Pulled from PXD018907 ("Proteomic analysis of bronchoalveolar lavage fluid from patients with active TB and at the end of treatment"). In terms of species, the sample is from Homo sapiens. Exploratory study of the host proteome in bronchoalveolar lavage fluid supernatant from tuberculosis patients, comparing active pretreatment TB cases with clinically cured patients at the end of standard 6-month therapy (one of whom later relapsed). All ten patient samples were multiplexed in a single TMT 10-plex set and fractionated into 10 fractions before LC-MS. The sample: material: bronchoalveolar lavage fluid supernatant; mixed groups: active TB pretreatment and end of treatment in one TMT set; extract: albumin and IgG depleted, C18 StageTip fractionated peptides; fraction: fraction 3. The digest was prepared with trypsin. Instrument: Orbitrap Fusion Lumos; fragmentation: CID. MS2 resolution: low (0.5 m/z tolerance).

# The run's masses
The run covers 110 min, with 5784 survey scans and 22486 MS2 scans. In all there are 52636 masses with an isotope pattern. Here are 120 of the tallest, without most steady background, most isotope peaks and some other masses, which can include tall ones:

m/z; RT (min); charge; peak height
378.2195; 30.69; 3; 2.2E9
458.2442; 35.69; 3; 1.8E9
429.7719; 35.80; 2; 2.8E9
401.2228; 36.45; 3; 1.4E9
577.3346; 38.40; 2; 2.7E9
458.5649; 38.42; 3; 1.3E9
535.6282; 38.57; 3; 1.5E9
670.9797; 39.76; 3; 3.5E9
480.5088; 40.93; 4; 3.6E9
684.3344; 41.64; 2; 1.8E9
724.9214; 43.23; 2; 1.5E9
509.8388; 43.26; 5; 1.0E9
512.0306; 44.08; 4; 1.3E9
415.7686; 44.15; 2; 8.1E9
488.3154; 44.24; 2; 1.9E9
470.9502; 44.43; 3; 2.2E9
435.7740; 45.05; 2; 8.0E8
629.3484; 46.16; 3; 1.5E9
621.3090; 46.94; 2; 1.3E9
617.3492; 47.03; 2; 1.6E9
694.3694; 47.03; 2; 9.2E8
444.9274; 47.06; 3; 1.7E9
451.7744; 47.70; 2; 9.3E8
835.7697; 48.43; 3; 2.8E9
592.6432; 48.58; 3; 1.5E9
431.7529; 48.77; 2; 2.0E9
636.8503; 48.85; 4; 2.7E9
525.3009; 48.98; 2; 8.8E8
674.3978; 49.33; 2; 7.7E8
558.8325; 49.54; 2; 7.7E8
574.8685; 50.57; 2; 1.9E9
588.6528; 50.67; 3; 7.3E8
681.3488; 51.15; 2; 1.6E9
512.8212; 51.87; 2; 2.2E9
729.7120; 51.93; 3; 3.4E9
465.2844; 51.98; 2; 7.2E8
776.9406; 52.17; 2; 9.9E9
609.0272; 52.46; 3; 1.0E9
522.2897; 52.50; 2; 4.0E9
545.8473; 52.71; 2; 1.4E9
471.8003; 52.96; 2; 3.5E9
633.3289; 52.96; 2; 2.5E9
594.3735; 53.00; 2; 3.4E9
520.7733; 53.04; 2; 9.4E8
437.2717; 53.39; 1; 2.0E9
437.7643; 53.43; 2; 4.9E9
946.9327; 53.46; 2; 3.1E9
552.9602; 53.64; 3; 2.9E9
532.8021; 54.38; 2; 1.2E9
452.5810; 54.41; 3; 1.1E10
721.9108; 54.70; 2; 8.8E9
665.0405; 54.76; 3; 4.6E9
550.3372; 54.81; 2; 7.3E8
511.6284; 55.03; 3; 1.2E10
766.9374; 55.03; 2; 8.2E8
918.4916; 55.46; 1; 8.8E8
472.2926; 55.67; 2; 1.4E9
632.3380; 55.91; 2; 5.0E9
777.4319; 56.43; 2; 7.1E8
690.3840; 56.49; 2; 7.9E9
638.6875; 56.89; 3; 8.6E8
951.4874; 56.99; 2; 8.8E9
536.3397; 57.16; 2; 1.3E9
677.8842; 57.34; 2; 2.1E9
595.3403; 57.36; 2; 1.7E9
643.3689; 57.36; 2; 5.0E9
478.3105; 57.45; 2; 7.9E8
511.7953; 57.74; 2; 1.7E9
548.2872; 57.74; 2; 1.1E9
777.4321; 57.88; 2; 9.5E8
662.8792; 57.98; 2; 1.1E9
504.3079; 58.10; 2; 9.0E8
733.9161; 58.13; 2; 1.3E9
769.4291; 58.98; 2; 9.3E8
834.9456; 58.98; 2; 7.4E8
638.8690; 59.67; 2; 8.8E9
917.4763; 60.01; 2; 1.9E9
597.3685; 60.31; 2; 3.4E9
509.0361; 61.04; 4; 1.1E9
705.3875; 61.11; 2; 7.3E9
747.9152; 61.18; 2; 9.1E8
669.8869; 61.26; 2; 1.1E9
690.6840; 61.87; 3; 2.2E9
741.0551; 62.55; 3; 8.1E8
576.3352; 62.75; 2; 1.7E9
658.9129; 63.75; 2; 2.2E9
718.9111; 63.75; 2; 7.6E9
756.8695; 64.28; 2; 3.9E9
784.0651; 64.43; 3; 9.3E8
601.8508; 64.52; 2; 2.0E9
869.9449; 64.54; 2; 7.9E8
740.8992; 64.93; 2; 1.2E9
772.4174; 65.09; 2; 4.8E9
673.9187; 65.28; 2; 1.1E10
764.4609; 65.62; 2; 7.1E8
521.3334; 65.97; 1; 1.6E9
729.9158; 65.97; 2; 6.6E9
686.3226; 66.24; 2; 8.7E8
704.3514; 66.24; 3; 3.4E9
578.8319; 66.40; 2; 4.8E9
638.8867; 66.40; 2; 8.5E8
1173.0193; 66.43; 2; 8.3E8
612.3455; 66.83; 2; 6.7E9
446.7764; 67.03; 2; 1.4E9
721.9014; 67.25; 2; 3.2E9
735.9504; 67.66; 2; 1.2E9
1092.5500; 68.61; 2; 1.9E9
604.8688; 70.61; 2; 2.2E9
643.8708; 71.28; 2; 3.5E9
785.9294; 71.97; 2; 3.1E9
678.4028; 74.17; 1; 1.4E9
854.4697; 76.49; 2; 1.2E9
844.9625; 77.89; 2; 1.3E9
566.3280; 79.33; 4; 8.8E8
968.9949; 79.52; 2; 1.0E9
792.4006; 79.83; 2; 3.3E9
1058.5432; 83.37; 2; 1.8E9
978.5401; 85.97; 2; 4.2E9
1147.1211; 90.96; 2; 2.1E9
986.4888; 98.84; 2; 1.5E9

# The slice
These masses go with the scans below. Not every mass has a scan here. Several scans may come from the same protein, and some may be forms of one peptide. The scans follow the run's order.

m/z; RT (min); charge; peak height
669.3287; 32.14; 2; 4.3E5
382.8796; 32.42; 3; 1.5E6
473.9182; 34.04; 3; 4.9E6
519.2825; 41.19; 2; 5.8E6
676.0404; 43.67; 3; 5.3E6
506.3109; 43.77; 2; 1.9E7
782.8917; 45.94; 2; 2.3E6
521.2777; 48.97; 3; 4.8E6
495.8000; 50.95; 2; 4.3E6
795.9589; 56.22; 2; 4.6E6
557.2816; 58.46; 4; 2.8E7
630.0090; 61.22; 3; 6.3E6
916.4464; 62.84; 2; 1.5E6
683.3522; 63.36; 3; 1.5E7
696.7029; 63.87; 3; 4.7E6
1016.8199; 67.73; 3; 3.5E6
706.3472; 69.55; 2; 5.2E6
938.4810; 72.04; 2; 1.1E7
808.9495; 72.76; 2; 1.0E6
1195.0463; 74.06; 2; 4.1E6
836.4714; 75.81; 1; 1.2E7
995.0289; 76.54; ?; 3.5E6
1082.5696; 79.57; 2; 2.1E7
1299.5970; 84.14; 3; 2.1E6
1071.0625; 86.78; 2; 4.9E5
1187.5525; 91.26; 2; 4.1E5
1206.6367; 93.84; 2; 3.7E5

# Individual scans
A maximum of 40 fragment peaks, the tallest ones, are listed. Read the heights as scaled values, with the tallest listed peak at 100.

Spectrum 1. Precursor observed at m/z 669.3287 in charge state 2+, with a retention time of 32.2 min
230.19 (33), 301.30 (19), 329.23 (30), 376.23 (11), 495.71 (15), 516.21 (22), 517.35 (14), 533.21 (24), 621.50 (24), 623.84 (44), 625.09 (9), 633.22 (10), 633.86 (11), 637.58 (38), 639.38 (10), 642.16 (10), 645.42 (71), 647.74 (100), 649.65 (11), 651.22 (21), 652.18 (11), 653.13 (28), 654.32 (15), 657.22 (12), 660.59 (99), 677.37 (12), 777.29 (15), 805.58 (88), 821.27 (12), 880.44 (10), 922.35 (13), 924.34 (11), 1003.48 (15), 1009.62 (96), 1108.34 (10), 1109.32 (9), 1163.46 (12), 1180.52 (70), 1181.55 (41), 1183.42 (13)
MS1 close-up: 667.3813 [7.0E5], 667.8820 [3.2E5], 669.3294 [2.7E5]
Peak annotations: 660.59 is prec-H2O^2+ | 1009.62 is y8 | 805.58 is b5 | 329.23 is b1 | 533.21 is y4 | 516.21 is y4-NH3 | 301.30 is a1 | 1003.48 is b7 | 517.35 is b3 | 922.35 is y7 | 821.27 is y6 | 1163.46 is b8 | 677.37 is b4
Ranking:
1. [TMT6plex]-VSTC[Carbamidomethyl]QPTC[Carbamidomethyl]R (confident, 99%)
Protein: Mucin-5AC (MUC5AC, P98088)

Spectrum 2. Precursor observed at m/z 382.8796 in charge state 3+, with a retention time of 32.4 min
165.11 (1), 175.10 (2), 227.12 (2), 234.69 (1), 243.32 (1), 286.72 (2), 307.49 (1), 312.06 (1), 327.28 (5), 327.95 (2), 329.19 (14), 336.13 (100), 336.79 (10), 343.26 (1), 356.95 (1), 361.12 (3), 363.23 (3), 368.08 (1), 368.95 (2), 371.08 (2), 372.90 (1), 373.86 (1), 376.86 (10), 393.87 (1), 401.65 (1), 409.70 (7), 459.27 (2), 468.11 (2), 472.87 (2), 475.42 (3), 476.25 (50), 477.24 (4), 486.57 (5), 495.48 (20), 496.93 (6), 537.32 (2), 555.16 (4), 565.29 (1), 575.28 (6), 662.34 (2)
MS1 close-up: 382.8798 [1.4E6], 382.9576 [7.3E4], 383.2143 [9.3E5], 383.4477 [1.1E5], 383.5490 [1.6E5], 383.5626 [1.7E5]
Peak annotations: 336.13 is y6^2+ | 476.25 is b2 | 329.19 is y3 | 376.86 is prec-H2O^3+ | 409.70 is b5^2+ | 575.28 is b3 | 327.28 is y6-H2O^2+ | 477.24 is b2 13C | 361.12 is b1
Ranking:
1. [TMT6plex]-MDVSRPGR (confident, 99%)
Protein: Mucin-5AC (MUC5AC, P98088)

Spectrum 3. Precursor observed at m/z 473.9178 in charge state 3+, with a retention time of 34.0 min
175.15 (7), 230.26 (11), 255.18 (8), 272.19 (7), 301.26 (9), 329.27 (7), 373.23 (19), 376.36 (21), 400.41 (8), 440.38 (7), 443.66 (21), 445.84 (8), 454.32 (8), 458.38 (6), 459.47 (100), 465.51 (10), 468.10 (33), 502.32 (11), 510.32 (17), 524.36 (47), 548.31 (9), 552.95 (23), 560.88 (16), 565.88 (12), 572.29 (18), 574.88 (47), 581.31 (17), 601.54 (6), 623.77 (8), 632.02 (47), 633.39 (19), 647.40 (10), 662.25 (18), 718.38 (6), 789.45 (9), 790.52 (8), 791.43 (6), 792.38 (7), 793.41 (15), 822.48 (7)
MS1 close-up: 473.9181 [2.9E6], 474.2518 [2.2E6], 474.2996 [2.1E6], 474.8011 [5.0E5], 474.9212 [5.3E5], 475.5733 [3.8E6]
Peak annotations: 459.47 is b5^2+ or y7-H2O^2+ | 574.88 is b7^2+ | 524.36 is b6^2+ | 373.23 is y3 | 662.25 is y5 | 581.31 is b3-NH3 | 565.88 is b7-H2O^2+ | 502.32 is y4 | 623.77 is b8^2+ | 255.18 is y2-NH3 | 822.48 is y6 | 272.19 is y2 | 175.15 is y1
Ranking:
1. [TMT6plex]-RVLC[Carbamidomethyl]C[Carbamidomethyl]ETPR (confident, 99%)
Protein: Mucin-5AC (MUC5AC, P98088)

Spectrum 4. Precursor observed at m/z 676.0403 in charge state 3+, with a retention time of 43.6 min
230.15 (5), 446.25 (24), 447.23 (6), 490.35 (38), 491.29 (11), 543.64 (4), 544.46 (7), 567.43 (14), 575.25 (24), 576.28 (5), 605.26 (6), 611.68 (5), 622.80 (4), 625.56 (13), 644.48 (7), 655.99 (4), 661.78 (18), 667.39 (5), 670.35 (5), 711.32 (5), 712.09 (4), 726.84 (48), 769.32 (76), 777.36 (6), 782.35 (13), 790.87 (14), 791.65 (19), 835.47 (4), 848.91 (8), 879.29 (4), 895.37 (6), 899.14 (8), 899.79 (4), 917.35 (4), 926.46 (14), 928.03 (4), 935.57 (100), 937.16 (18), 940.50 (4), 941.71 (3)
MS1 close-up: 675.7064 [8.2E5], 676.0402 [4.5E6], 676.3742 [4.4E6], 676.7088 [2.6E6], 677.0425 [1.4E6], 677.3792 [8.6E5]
Peak annotations: 769.32 is b10^2+ | 726.84 is y10^2+ | 490.35 is y3 | 575.25 is b3 | 446.25 is b2 | 790.87 is y11^2+ | 782.35 is y11-NH3^2+ or y11-H2O^2+ | 625.56 is b7^2+ | 491.29 is y3 13C | 848.91 is y12^2+ | 447.23 is b2 13C | 605.26 is y4 | 777.36 is y6 | 576.28 is b3 13C | 940.50 is y7
Ranking:
1. [TMT6plex]-TDEPGK[TMT6plex]YTADGGK[TMT6plex] (confident, 99%)
Protein: Lipocalin-1 (LCN1, P31025)

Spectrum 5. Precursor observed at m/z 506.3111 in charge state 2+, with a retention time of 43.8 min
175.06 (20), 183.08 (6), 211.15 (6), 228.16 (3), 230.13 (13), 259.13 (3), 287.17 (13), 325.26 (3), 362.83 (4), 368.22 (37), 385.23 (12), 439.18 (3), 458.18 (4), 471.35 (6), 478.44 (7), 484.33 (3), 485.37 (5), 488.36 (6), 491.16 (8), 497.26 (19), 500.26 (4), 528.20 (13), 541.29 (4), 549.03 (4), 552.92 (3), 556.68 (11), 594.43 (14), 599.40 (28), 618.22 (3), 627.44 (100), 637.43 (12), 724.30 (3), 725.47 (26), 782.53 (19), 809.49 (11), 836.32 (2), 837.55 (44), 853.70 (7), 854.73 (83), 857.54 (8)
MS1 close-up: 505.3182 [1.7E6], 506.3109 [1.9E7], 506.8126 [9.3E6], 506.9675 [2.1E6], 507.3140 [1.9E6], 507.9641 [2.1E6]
Peak annotations: 627.44 is b5 | 837.55 is b7 | 368.22 is y3-NH3 | 599.40 is a5 | 725.47 is y7 | 175.06 is y1 | 497.26 is prec-H2O^2+ | 528.20 is b4 | 287.17 is b1 | 385.23 is y3 | 809.49 is a7 | 471.35 is b3 | 541.29 is y5 | 500.26 is a4 | 724.30 is b6 | 259.13 is a1 | 484.33 is y4
Ranking:
1. [TMT6plex]-GPSGVPLR (confident, 99%)
Protein: Mucin-5AC (MUC5AC, P98088)

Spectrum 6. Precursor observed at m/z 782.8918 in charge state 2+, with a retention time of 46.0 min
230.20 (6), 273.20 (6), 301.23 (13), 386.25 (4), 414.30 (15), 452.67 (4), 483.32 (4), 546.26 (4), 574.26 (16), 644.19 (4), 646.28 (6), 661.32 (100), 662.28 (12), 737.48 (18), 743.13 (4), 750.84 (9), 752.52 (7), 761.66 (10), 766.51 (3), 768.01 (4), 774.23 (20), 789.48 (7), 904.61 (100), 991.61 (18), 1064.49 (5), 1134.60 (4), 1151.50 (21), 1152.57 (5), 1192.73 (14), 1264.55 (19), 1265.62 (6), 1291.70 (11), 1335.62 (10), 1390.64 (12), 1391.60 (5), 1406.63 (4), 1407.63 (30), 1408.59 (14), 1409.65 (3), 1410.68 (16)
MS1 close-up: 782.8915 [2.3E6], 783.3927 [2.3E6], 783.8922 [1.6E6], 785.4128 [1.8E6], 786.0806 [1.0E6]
Peak annotations: 661.32 is y5 or b4 | 904.61 is y7 | 1151.50 is y9 | 774.23 is prec-H2O^2+ | 1264.55 is y10 | 991.61 is y8 | 574.26 is b3 | 414.30 is b2 | 1192.73 is b8 | 301.23 is b1 | 1390.64 is b10 | 1291.70 is b9 | 789.48 is b5 | 1265.62 is y10 13C | 273.20 is a1 | 1391.60 is b10 13C | 1152.57 is y9 13C | 1064.49 is b7 | 1134.60 is y9-NH3 | 386.25 is a2 | 452.67 is y7^2+ | 546.26 is a3 | 483.32 is y4-H2O
Ranking:
1. [TMT6plex]-ALC[Carbamidomethyl]SQDC[Carbamidomethyl]QVVR (confident, 99%)
Protein: Mucin-5AC (MUC5AC, P98088)

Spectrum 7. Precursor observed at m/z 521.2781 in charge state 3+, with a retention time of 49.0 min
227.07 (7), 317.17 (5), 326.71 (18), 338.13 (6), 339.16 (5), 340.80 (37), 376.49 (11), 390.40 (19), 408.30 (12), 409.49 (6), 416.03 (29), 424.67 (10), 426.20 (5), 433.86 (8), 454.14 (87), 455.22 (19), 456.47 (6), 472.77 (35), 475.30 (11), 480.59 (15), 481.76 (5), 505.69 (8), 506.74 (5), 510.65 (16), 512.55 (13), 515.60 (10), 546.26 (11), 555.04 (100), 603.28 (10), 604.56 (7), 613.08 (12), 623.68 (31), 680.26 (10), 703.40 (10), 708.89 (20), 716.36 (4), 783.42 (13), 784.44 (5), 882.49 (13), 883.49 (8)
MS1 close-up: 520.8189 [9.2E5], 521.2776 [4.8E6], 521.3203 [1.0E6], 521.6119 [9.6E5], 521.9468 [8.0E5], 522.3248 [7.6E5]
Peak annotations: 555.04 is y10^2+ or b8^2+ | 454.14 is y4 or b2 | 340.80 is b4^2+ | 472.77 is b11^3+ | 623.68 is y11^2+ or b9^2+ | 416.03 is y11^3+ or b9^3+ | 390.40 is b5^2+ | 783.42 is y7 | 882.49 is y8 | 680.26 is b4 | 424.67 is b6-H2O^2+ | 883.49 is y8 13C | 433.86 is b6^2+ | 784.44 is y7 13C | 426.20 is a2
Ranking:
1. [TMT6plex]-SHPEVSIEHLGQ (confident, 98%)
Protein: Mucin-5AC (MUC5AC, P98088)

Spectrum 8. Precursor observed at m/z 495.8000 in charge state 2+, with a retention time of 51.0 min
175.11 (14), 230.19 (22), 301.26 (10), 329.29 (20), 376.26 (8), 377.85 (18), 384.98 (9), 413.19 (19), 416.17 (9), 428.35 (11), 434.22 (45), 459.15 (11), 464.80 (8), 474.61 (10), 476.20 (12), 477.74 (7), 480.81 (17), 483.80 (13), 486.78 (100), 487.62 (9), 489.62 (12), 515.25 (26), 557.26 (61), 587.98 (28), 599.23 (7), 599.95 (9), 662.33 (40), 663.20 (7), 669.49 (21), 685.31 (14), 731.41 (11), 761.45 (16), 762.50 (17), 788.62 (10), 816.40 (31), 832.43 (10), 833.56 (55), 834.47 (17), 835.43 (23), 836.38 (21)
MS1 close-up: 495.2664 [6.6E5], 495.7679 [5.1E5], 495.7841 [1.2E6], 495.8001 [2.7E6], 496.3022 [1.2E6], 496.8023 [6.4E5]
Peak annotations: 486.78 is prec-H2O^2+ | 662.33 is y6 | 816.40 is b6 | 515.25 is b3 | 669.49 is b5 | 329.29 is b1 | 175.11 is y1 | 476.20 is y4 | 428.35 is b2 | 459.15 is y4-NH3 | 301.26 is a1 | 663.20 is y6 13C
Ranking:
1. [TMT6plex]-VVSPGFR (probable, 95%)
Protein: Mucin-5AC (MUC5AC, P98088)

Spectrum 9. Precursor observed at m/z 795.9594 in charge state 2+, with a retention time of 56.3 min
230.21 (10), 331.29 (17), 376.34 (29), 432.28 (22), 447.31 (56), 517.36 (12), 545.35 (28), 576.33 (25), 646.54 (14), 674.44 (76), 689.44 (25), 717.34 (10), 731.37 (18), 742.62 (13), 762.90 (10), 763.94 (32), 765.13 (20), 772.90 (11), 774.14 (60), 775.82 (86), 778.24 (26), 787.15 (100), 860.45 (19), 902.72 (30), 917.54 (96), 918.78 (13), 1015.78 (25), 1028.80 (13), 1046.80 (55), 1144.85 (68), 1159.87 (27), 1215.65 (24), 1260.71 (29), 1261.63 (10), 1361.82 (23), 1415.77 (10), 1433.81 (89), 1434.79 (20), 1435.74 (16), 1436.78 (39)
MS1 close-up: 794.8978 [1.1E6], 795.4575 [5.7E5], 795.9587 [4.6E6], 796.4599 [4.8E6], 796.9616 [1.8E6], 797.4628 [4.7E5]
Peak annotations: 787.15 is prec-H2O^2+ | 917.54 is y7 | 674.44 is b4 | 447.31 is y2 | 1046.80 is y8 | 376.34 is y1 | 1260.71 is y10 | 545.35 is b3 | 576.33 is y3 | 689.44 is y4 | 1215.65 is b10 | 432.28 is b2 | 860.45 is y6 | 731.37 is b5 | 331.29 is b1 | 646.54 is a4 | 517.36 is a3 | 1261.63 is y10 13C
Ranking:
1. [TMT6plex]-TTLEGGNLEAK[TMT6plex] (confident, 99%)
Protein: Lipocalin-1 (LCN1, P31025)

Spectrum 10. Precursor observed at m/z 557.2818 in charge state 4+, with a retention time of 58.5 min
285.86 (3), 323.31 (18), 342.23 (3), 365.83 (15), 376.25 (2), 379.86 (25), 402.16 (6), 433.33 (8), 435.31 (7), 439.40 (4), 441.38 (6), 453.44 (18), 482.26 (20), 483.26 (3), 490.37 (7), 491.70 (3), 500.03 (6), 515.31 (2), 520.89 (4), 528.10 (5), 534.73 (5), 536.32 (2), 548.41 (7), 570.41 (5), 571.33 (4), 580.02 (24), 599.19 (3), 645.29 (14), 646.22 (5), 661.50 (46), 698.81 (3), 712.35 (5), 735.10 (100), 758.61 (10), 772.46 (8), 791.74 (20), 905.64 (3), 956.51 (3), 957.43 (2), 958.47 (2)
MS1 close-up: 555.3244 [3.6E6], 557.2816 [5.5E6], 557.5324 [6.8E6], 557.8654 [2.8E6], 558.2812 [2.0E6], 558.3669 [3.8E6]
Peak annotations: 735.10 is y10^2+ | 661.50 is y9^2+ | 379.86 is b4^2+ | 580.02 is y8^2+ | 791.74 is y11^2+ | 482.26 is b2 | 323.31 is b3^2+ | 453.44 is b5^2+ | 645.29 is b3 | 758.61 is b4 | 772.46 is b10^2+ | 433.33 is y2 | 500.03 is y7^2+ | 570.41 is y3 | 646.22 is b3 13C | 342.23 is y4^2+ | 285.86 is y3^2+ | 483.26 is b2 13C | 905.64 is b5 | 698.81 is b9-H2O^2+ | 376.25 is y1
Ranking:
1. [TMT6plex]-DHYIFYC[Carbamidomethyl]EGELHGK[TMT6plex] (confident, 99%)
Protein: Lipocalin-1 (LCN1, P31025)

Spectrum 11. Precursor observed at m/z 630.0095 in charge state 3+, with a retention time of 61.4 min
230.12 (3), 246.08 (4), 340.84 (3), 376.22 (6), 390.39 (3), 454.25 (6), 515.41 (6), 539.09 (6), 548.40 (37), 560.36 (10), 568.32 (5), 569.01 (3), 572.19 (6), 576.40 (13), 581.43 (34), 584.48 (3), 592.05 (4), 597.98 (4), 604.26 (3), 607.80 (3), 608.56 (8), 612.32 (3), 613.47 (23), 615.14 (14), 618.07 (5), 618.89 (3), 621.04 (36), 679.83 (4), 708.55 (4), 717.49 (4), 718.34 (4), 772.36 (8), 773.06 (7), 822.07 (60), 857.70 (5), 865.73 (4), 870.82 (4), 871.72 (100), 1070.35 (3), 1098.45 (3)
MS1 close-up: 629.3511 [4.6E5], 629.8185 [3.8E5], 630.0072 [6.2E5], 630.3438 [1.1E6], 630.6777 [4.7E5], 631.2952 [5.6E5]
Peak annotations: 871.72 is b14^2+ | 822.07 is b13^2+ | 548.40 is b13^3+ | 581.43 is b14^3+ | 615.14 is b9-NH3^2+ | 772.36 is b12^2+ | 454.25 is b2 | 708.55 is b11^2+ | 246.08 is y2 | 679.83 is b10^2+ | 340.84 is b4^2+
Ranking:
1. [TMT6plex]-SHPEVSIEHLGQVVQ (confident, 99%)
Protein: Mucin-5AC (MUC5AC, P98088)

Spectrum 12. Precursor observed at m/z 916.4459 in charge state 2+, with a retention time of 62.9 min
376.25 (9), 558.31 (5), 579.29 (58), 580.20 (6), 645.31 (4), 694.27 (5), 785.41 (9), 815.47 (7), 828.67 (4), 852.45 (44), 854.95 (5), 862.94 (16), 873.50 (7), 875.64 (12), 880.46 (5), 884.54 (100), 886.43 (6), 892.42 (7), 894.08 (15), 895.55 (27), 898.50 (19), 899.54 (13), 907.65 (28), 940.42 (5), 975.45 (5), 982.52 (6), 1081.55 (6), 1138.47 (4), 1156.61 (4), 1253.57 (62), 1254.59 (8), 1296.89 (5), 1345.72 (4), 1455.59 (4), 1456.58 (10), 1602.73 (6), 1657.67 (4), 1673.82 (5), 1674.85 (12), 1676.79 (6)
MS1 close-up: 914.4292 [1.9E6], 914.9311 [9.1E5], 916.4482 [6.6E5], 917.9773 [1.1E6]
Peak annotations: 1253.57 is b9 | 579.29 is y4 | 907.65 is prec-H2O^2+ | 1456.58 is y12-NH3 | 1254.59 is b9 13C | 815.47 is b6 | 580.20 is y4 13C | 558.31 is b3 | 694.27 is y5 | 975.45 is b7 | 1138.47 is b8 | 1345.72 is y11 | 1455.59 is y12-H2O | 1657.67 is b12 | 645.31 is b4
Ranking:
1. [TMT6plex]-EQASGLC[Carbamidomethyl]YN[Deamidated]YQIR (confident, 99%)
Protein: Mucin-5AC (MUC5AC, P98088)

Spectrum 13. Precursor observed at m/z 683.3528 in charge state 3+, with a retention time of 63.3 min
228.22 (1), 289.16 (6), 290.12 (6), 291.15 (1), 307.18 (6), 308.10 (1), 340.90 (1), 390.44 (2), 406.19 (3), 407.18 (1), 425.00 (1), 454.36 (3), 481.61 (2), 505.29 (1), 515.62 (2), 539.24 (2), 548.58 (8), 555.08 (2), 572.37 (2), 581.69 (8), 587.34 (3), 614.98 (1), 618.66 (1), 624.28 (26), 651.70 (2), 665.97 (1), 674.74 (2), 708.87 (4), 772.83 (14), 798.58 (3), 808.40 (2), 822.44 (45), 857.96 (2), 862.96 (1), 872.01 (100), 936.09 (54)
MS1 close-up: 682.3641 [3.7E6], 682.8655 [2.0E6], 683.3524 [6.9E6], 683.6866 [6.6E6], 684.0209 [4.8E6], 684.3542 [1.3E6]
Compared with scan 11, the neutral mass is about 160.03 Da heavier. Recurring here: that scan's b2, b11^2+, b12^2+, b13^2+, b13^3+ and b14^3+. Moved by the same mass: scan 11's y2 to 406.19 (y3 here).
Peak annotations: 822.44 is b13^2+ | 624.28 is b15^3+ | 772.83 is b12^2+ | 548.58 is b13^3+ | 581.69 is b14^3+ | 290.12 is y2-NH3 | 307.18 is y2 | 708.87 is b11^2+ | 406.19 is y3 | 454.36 is b2 | 407.18 is y3 13C
Ranking:
1. [TMT6plex]-SHPEVSIEHLGQVVQC[Carbamidomethyl] (confident, 99%)
Protein: Mucin-5AC (MUC5AC, P98088)

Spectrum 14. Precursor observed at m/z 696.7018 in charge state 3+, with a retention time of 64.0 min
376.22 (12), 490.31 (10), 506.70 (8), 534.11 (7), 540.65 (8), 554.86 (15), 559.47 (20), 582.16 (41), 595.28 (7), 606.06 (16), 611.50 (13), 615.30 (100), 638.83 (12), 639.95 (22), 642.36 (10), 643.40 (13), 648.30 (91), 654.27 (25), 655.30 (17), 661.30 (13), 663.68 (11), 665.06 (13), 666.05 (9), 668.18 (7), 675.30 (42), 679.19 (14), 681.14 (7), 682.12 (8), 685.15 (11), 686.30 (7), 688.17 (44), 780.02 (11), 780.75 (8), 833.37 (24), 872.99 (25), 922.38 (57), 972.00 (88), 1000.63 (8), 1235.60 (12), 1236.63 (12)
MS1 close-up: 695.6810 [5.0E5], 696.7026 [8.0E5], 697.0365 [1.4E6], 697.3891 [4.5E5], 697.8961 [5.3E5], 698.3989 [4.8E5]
Compared with scan 11, the neutral mass is about 200.08 Da heavier. Shifted by that mass, divided by the ion's charge: that scan's b2 to 654.27 (b4 here), b10^2+ to 780.02 (b12^2+ here), b13^2+ to 922.38 (b15^2+ here), b13^3+ to 615.30 (b15^3+ here), b14^2+ to 972.00 (b16^2+ here).
Peak annotations: 615.30 is b15^3+ | 648.30 is b16^3+ | 972.00 is b16^2+ | 922.38 is b15^2+ | 582.16 is b14^3+ | 654.27 is b4 | 643.40 is y6 | 376.22 is b5^2+ | 780.02 is b12^2+ | 490.31 is b7^2+ | 534.11 is b8^2+
Ranking:
1. [TMT6plex]-AESHPEVSIEHLGQVVQ (confident, 99%)
Protein: Mucin-5AC (MUC5AC, P98088)

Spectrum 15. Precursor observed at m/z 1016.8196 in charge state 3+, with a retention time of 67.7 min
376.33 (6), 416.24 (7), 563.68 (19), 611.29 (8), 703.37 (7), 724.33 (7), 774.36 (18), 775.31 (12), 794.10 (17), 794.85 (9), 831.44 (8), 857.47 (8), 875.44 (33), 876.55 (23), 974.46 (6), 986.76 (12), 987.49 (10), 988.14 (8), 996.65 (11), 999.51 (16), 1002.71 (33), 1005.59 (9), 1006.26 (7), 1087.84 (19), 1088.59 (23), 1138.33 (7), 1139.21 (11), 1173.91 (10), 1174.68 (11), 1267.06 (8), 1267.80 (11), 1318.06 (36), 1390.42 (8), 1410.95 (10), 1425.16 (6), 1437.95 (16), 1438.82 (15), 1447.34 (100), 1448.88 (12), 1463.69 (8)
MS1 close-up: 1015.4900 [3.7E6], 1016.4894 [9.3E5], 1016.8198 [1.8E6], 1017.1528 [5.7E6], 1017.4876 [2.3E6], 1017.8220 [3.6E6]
Peak annotations: 875.44 is b6 | 876.55 is b6 13C | 563.68 is y10^2+ | 1087.84 is y19^2+ | 774.36 is b5 | 794.10 is y14^2+ | 1437.95 is b24^2+ | 1173.91 is y21^2+ | 1267.06 is y22^2+ | 611.29 is y5-NH3 | 857.47 is b6-H2O | 703.37 is b4 | 1138.33 is y20^2+ | 724.33 is y6-NH3 | 416.24 is b2
Ranking:
1. [TMT6plex]-GETWATPNC[Carbamidomethyl]SEATC[Carbamidomethyl]EGNNVISLRPR (probable, 90%)
Protein: Mucin-5AC (MUC5AC, P98088)

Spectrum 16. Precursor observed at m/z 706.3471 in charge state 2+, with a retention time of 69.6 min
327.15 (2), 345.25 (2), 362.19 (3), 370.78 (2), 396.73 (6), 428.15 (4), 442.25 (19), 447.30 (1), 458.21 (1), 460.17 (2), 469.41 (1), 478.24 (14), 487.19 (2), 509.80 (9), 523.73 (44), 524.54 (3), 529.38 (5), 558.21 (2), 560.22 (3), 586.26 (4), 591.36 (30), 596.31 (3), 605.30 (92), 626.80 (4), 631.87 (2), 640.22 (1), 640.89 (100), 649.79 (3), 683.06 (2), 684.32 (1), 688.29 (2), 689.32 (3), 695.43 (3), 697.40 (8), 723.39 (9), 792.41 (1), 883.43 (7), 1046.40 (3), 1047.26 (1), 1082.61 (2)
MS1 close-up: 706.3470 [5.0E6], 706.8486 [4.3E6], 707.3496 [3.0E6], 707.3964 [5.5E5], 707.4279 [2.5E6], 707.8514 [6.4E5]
Peak annotations: 640.89 is b9^2+ | 605.30 is b8^2+ | 523.73 is b7^2+ | 442.25 is y7^2+ or b6^2+ | 723.39 is b5 | 697.40 is prec-H2O^2+ | 586.26 is b4 | 689.32 is y5 | 1046.40 is b7 | 362.19 is b5^2+ | 695.43 is a5 | 345.25 is b1 | 1047.26 is b7 13C
Ranking:
1. [TMT6plex]-DLAGHC[Carbamidomethyl]YYAL (confident, 99%)
Protein: Mucin-5AC (MUC5AC, P98088)

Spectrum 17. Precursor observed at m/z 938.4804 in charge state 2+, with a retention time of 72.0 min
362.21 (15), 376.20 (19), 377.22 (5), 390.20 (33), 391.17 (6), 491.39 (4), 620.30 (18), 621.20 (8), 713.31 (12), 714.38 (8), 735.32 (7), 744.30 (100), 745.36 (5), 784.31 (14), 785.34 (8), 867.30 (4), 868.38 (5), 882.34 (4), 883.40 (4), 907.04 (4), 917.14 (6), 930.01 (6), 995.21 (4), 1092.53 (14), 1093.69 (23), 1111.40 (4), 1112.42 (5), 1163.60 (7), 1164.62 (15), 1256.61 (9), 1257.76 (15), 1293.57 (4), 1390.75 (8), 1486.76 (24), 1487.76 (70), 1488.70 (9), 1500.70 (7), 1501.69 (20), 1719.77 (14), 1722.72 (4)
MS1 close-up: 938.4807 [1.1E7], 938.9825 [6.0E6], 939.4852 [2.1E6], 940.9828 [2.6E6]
Peak annotations: 744.30 is y11^2+ | 390.20 is b1 | 1486.76 is y11 | 376.20 is y1 | 620.30 is y3 | 362.21 is a1 | 1092.53 is y7 | 784.31 is b5 | 713.31 is b4 | 1256.61 is b9 | 785.34 is b5 13C | 621.20 is y3 13C | 1163.60 is y8 | 735.32 is y4 | 1500.70 is b11 | 391.17 is b1 13C | 377.22 is y1 13C | 882.34 is y5 | 491.39 is y2
Ranking:
1. [TMT6plex]-C[Carbamidomethyl]PPEAPIFDEDK[TMT6plex] (confident, 99%)
Protein: Mucin-5AC (MUC5AC, P98088)

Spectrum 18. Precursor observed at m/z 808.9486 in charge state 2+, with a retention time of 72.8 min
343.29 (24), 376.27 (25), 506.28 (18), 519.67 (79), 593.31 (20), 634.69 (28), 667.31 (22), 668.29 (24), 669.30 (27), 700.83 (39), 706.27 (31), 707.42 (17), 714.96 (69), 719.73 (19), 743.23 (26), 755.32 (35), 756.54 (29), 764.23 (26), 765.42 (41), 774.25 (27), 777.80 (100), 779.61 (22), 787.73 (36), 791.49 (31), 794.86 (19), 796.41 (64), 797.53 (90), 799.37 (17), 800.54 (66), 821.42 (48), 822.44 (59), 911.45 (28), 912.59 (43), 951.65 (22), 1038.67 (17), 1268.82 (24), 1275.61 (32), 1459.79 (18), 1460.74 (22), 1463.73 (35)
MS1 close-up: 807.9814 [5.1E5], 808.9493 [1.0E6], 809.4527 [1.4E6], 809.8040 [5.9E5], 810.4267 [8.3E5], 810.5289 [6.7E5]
Peak annotations: 796.41 is y5 | 821.42 is b5 | 706.27 is b4 | 911.45 is y6 | 376.27 is y1 | 343.29 is b1 | 667.31 is y4 | 593.31 is b3 | 506.28 is b2 | 707.42 is b4 13C
Ranking:
1. [TMT6plex]-IYSLN[Deamidated]EGYAK[TMT6plex] (confident, 99%)
Protein: Fructose-1,6-bisphosphatase isozyme 2 (FBP2, O00757)

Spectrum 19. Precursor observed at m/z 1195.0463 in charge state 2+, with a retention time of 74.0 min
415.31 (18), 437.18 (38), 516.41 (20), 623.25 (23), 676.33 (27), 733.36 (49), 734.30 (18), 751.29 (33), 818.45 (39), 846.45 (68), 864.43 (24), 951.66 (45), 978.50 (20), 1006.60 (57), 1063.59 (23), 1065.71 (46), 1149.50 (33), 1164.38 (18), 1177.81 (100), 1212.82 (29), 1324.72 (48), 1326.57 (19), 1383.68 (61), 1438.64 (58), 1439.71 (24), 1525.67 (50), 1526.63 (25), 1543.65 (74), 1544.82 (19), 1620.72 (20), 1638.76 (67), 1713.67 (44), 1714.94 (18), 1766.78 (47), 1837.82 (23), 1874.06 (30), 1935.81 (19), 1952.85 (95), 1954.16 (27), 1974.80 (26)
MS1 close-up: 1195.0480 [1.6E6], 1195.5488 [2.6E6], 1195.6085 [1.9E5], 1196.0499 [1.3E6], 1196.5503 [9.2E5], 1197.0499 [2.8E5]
Peak annotations: 1952.85 is b16 | 1543.65 is y13 | 846.45 is b6 | 1638.76 is b13 | 1383.68 is y12 | 1438.64 is b11 | 1006.60 is b7 | 1525.67 is b12 | 733.36 is b5 | 1324.72 is b10 | 1766.78 is b14 | 1065.71 is y9 | 1713.67 is y15 | 818.45 is a6 | 437.18 is y3 | 751.29 is y6 | 676.33 is b4 | 1974.80 is y17 | 864.43 is y7 | 1439.71 is b11 13C | 1837.82 is b15 | 623.25 is y5 | 1063.59 is b8 | 516.41 is b3 | 978.50 is a7 | 1620.72 is b13-H2O | 1326.57 is y11 | 1935.81 is b16-NH3 | 1544.82 is y13 13C | 415.31 is b2
Ranking:
1. [TMT6plex]-GQTC[Carbamidomethyl]GLC[Carbamidomethyl]GNFNSIQADDFR (confident, 99%)
Protein: Mucin-5AC (MUC5AC, P98088)

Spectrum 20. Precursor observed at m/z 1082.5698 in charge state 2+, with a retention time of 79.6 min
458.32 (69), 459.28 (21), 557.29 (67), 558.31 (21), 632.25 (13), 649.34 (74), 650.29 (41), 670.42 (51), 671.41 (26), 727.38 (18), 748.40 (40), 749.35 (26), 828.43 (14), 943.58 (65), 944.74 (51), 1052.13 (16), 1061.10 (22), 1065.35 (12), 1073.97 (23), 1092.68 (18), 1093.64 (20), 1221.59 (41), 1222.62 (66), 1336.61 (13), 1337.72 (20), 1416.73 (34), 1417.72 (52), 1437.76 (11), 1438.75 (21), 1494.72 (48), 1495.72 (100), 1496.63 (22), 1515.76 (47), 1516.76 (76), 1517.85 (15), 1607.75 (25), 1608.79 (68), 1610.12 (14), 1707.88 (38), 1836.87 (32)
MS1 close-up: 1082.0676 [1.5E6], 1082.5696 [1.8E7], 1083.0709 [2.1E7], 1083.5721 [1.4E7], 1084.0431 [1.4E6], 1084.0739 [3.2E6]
Peak annotations: 649.34 is y5 | 458.32 is b2 | 557.29 is b3 | 943.58 is b7 | 670.42 is b4 | 1494.72 is y13 | 1515.76 is b12 | 1221.59 is y10 | 650.29 is y5 13C | 748.40 is y6 | 1416.73 is b11 | 671.41 is b4 13C | 1607.75 is y14 | 558.31 is b3 13C | 459.28 is b2 13C | 1092.68 is y9 | 727.38 is b5 | 828.43 is b6 | 632.25 is y5-NH3 | 1336.61 is y11 | 1437.76 is y12
Ranking:
1. [TMT6plex]-VEVIGTDESQEVPYTIR (confident, 99%)
Protein: Mucin-5AC (MUC5AC, P98088)

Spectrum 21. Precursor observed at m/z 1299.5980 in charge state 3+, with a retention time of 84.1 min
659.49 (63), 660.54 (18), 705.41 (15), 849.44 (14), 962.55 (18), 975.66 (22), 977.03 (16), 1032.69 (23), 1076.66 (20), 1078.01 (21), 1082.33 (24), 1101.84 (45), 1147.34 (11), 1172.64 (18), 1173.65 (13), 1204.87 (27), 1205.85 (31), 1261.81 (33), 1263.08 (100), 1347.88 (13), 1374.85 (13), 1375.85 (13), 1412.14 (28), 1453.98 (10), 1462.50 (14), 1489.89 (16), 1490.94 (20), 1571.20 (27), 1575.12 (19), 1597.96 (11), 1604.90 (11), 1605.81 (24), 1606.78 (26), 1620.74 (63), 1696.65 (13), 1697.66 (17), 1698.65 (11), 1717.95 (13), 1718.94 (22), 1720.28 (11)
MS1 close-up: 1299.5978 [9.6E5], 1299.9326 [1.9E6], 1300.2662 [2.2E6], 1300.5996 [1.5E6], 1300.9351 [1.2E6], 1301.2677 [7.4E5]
Peak annotations: 659.49 is y4 | 1261.81 is y10 | 1204.87 is b19^2+ or y9 | 975.66 is y7 | 1718.94 is y29^2+ | 1076.66 is y8 | 660.54 is y4 13C | 1172.64 is b8 | 1697.66 is b12 13C | 1489.89 is y12 | 705.41 is b4 | 1374.85 is y11 | 1375.85 is y11 13C | 1696.65 is b12 | 1173.65 is b8 13C | 1717.95 is y14 or b29^2+ | 1147.34 is b18^2+ | 1604.90 is y13
Ranking:
1. [TMT6plex]-AC[Carbamidomethyl]EDHC[Carbamidomethyl]VAGC[Carbamidomethyl]FC[Carbamidomethyl]PEGTVLDDIGQTGC[Carbamidomethyl]VPVSK[TMT6plex] (probable, 90%)
Protein: Mucin-5AC (MUC5AC, P98088)

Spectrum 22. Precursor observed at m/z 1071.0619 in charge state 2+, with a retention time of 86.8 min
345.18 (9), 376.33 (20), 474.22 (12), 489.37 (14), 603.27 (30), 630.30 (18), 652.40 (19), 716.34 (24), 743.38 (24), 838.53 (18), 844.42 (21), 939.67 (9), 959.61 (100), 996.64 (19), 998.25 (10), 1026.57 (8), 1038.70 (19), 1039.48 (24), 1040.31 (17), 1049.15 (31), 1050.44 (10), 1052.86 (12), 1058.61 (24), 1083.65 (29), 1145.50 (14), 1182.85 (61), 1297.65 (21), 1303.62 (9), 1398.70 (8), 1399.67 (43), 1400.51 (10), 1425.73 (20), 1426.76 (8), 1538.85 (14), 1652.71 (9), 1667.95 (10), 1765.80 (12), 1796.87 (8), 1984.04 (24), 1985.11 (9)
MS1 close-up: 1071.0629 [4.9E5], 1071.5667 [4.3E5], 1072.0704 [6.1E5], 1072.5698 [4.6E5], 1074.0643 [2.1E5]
Peak annotations: 959.61 is b6 | 1182.85 is y8 | 603.27 is b3 | 1083.65 is y7 | 716.34 is b4 | 1058.61 is b7 | 1297.65 is y9 | 844.42 is b5 | 1425.73 is y10 | 376.33 is y1 | 996.64 is y6 | 652.40 is y3 | 838.53 is y4 | 1538.85 is y11 | 1145.50 is b8 | 489.37 is y2 | 1765.80 is b13 | 474.22 is b2 | 1667.95 is y12 | 1303.62 is b10 | 345.18 is b1 | 939.67 is y5 | 1652.71 is b12 | 1796.87 is y13 | 1426.76 is y10 13C
Ranking:
1. [TMT6plex]-DEEIQDVSGTWYLK[TMT6plex] (confident, 99%)
Protein: Lipocalin-1 (LCN1, P31025) (or a close relative)

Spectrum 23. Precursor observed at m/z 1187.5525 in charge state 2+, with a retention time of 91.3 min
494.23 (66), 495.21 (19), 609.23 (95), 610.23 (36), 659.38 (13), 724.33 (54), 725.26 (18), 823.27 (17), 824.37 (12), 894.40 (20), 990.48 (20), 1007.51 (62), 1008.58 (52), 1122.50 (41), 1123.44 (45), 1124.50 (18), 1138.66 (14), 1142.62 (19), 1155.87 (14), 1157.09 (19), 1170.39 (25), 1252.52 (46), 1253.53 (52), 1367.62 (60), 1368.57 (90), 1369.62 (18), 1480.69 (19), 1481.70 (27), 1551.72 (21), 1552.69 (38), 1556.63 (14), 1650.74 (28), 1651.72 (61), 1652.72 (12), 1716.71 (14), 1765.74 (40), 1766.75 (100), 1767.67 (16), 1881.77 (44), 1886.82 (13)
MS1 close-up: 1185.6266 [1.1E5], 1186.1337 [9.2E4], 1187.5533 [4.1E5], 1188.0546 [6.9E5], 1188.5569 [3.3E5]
Peak annotations: 609.23 is y5 | 494.23 is y4 | 1007.51 is y9 | 1367.62 is b10 | 724.33 is y6 | 1252.52 is b9 | 1122.50 is y10 | 1765.74 is b14 | 610.23 is y5 13C | 1650.74 is b13 | 1481.70 is y13-NH3 | 1551.72 is b12 | 894.40 is y8 | 990.48 is b7 | 1480.69 is b11 | 495.21 is y4 13C | 725.26 is y6 13C | 823.27 is y7 | 659.38 is b4
Ranking:
1. [TMT6plex]-VC[Carbamidomethyl]GLC[Carbamidomethyl]GNFDDIAVN[Deamidated]DFATR (confident, 98%)
Protein: Mucin-5AC (MUC5AC, P98088)

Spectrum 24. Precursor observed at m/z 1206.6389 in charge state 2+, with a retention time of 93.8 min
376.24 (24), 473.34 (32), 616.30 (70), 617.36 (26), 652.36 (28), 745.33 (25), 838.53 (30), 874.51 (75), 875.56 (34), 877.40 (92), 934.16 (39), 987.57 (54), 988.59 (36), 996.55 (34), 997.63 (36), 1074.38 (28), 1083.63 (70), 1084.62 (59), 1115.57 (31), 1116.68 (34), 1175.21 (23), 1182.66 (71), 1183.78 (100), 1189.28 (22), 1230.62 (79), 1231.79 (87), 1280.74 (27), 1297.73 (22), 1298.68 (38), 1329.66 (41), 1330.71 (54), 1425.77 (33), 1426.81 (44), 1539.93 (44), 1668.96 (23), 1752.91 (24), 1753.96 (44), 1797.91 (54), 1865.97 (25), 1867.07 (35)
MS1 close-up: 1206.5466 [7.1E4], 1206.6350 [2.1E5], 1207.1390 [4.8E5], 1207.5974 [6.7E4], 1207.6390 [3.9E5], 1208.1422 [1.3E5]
Relative to scan 22, the neutral mass is about 271.15 Da heavier. The peaks in common include that scan's y1, y3, y4, y6, y7, y8, y9 and y10. Shifted by that mass: that scan's b1 to 616.30 (b4 here), b2 to 745.33 (b5 here), b3 to 874.51 (b6 here), b4 to 987.57 (b7 here), b5 to 1115.57 (b8 here).
Peak annotations: 1230.62 is b9 | 874.51 is b6 | 1182.66 is y8 | 616.30 is b4 | 1083.63 is y7 | 1084.62 is y7 13C | 987.57 is b7 | 1329.66 is b10 | 988.59 is b7 13C | 996.55 is y6 | 875.56 is b6 13C | 1425.77 is y10 | 473.34 is a3 | 1115.57 is b8 | 838.53 is y4 | 652.36 is y3 | 1280.74 is y9-NH3 | 617.36 is b4 13C | 745.33 is b5 | 376.24 is y1 | 1297.73 is y9
Ranking:
1. [TMT6plex]-LASDEEIQDVSGTWYLK[TMT6plex] (confident, 99%)
Protein: Lipocalin-1 (LCN1, P31025) (or a close relative)

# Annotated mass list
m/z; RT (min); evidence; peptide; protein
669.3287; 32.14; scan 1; [TMT6plex]-VSTC[Carbamidomethyl]QPTC[Carbamidomethyl]R; MUC5AC
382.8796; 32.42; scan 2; [TMT6plex]-MDVSRPGR; MUC5AC
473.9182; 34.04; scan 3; [TMT6plex]-RVLC[Carbamidomethyl]C[Carbamidomethyl]ETPR; MUC5AC
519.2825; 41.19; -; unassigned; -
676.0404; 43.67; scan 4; [TMT6plex]-TDEPGK[TMT6plex]YTADGGK[TMT6plex]; LCN1
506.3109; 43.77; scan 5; [TMT6plex]-GPSGVPLR; MUC5AC
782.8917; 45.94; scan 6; [TMT6plex]-ALC[Carbamidomethyl]SQDC[Carbamidomethyl]QVVR; MUC5AC
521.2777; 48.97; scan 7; [TMT6plex]-SHPEVSIEHLGQ; MUC5AC
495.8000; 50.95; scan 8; [TMT6plex]-VVSPGFR; MUC5AC
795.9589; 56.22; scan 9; [TMT6plex]-TTLEGGNLEAK[TMT6plex]; LCN1
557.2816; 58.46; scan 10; [TMT6plex]-DHYIFYC[Carbamidomethyl]EGELHGK[TMT6plex]; LCN1
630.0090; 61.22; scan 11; [TMT6plex]-SHPEVSIEHLGQVVQ; MUC5AC
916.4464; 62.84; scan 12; [TMT6plex]-EQASGLC[Carbamidomethyl]YN[Deamidated]YQIR; MUC5AC
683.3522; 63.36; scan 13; [TMT6plex]-SHPEVSIEHLGQVVQC[Carbamidomethyl]; MUC5AC
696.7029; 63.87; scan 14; [TMT6plex]-AESHPEVSIEHLGQVVQ; MUC5AC
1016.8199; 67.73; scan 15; [TMT6plex]-GETWATPNC[Carbamidomethyl]SEATC[Carbamidomethyl]EGNNVISLRPR; MUC5AC
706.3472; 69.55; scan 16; [TMT6plex]-DLAGHC[Carbamidomethyl]YYAL; MUC5AC
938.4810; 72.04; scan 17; [TMT6plex]-C[Carbamidomethyl]PPEAPIFDEDK[TMT6plex]; MUC5AC
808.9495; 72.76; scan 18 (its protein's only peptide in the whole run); [TMT6plex]-IYSLN[Deamidated]EGYAK[TMT6plex]; FBP2 (rests on one peptide)
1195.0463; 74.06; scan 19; [TMT6plex]-GQTC[Carbamidomethyl]GLC[Carbamidomethyl]GNFNSIQADDFR; MUC5AC
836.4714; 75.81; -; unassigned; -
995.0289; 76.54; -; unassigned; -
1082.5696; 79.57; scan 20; [TMT6plex]-VEVIGTDESQEVPYTIR; MUC5AC
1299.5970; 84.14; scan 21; [TMT6plex]-AC[Carbamidomethyl]EDHC[Carbamidomethyl]VAGC[Carbamidomethyl]FC[Carbamidomethyl]PEGTVLDDIGQTGC[Carbamidomethyl]VPVSK[TMT6plex]; MUC5AC
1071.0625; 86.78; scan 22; [TMT6plex]-DEEIQDVSGTWYLK[TMT6plex]; LCN1 (or a close relative)
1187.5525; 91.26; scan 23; [TMT6plex]-VC[Carbamidomethyl]GLC[Carbamidomethyl]GNFDDIAVN[Deamidated]DFATR; MUC5AC
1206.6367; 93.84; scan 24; [TMT6plex]-LASDEEIQDVSGTWYLK[TMT6plex]; LCN1 (or a close relative)

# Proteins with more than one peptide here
- Scans 1, 2, 3, 5, 6, 7, 8, 11, 12, 13, 14, 15, 16, 17, 19, 20, 21 and 23: 18 peptides of Mucin-5AC (MUC5AC, P98088). These scans cover residues 48-55, 363-393, 565-583, 714-722, 980-996, 1032-1050, 1210-1221, 1393-1400, 1460-1472, 1796-1811, 1837-1845, 3273-3289, 4802-4820, 4862-4886 and 5009-5015 of its 5654 residues.
- Scans 4, 9, 10, 22 and 24: 5 peptides of Lipocalin-1 (LCN1, P31025). These scans cover residues 22-38, 60-70, 89-101 and 113-126 of its 176 residues. 2 of the peptides could also come from a close relative.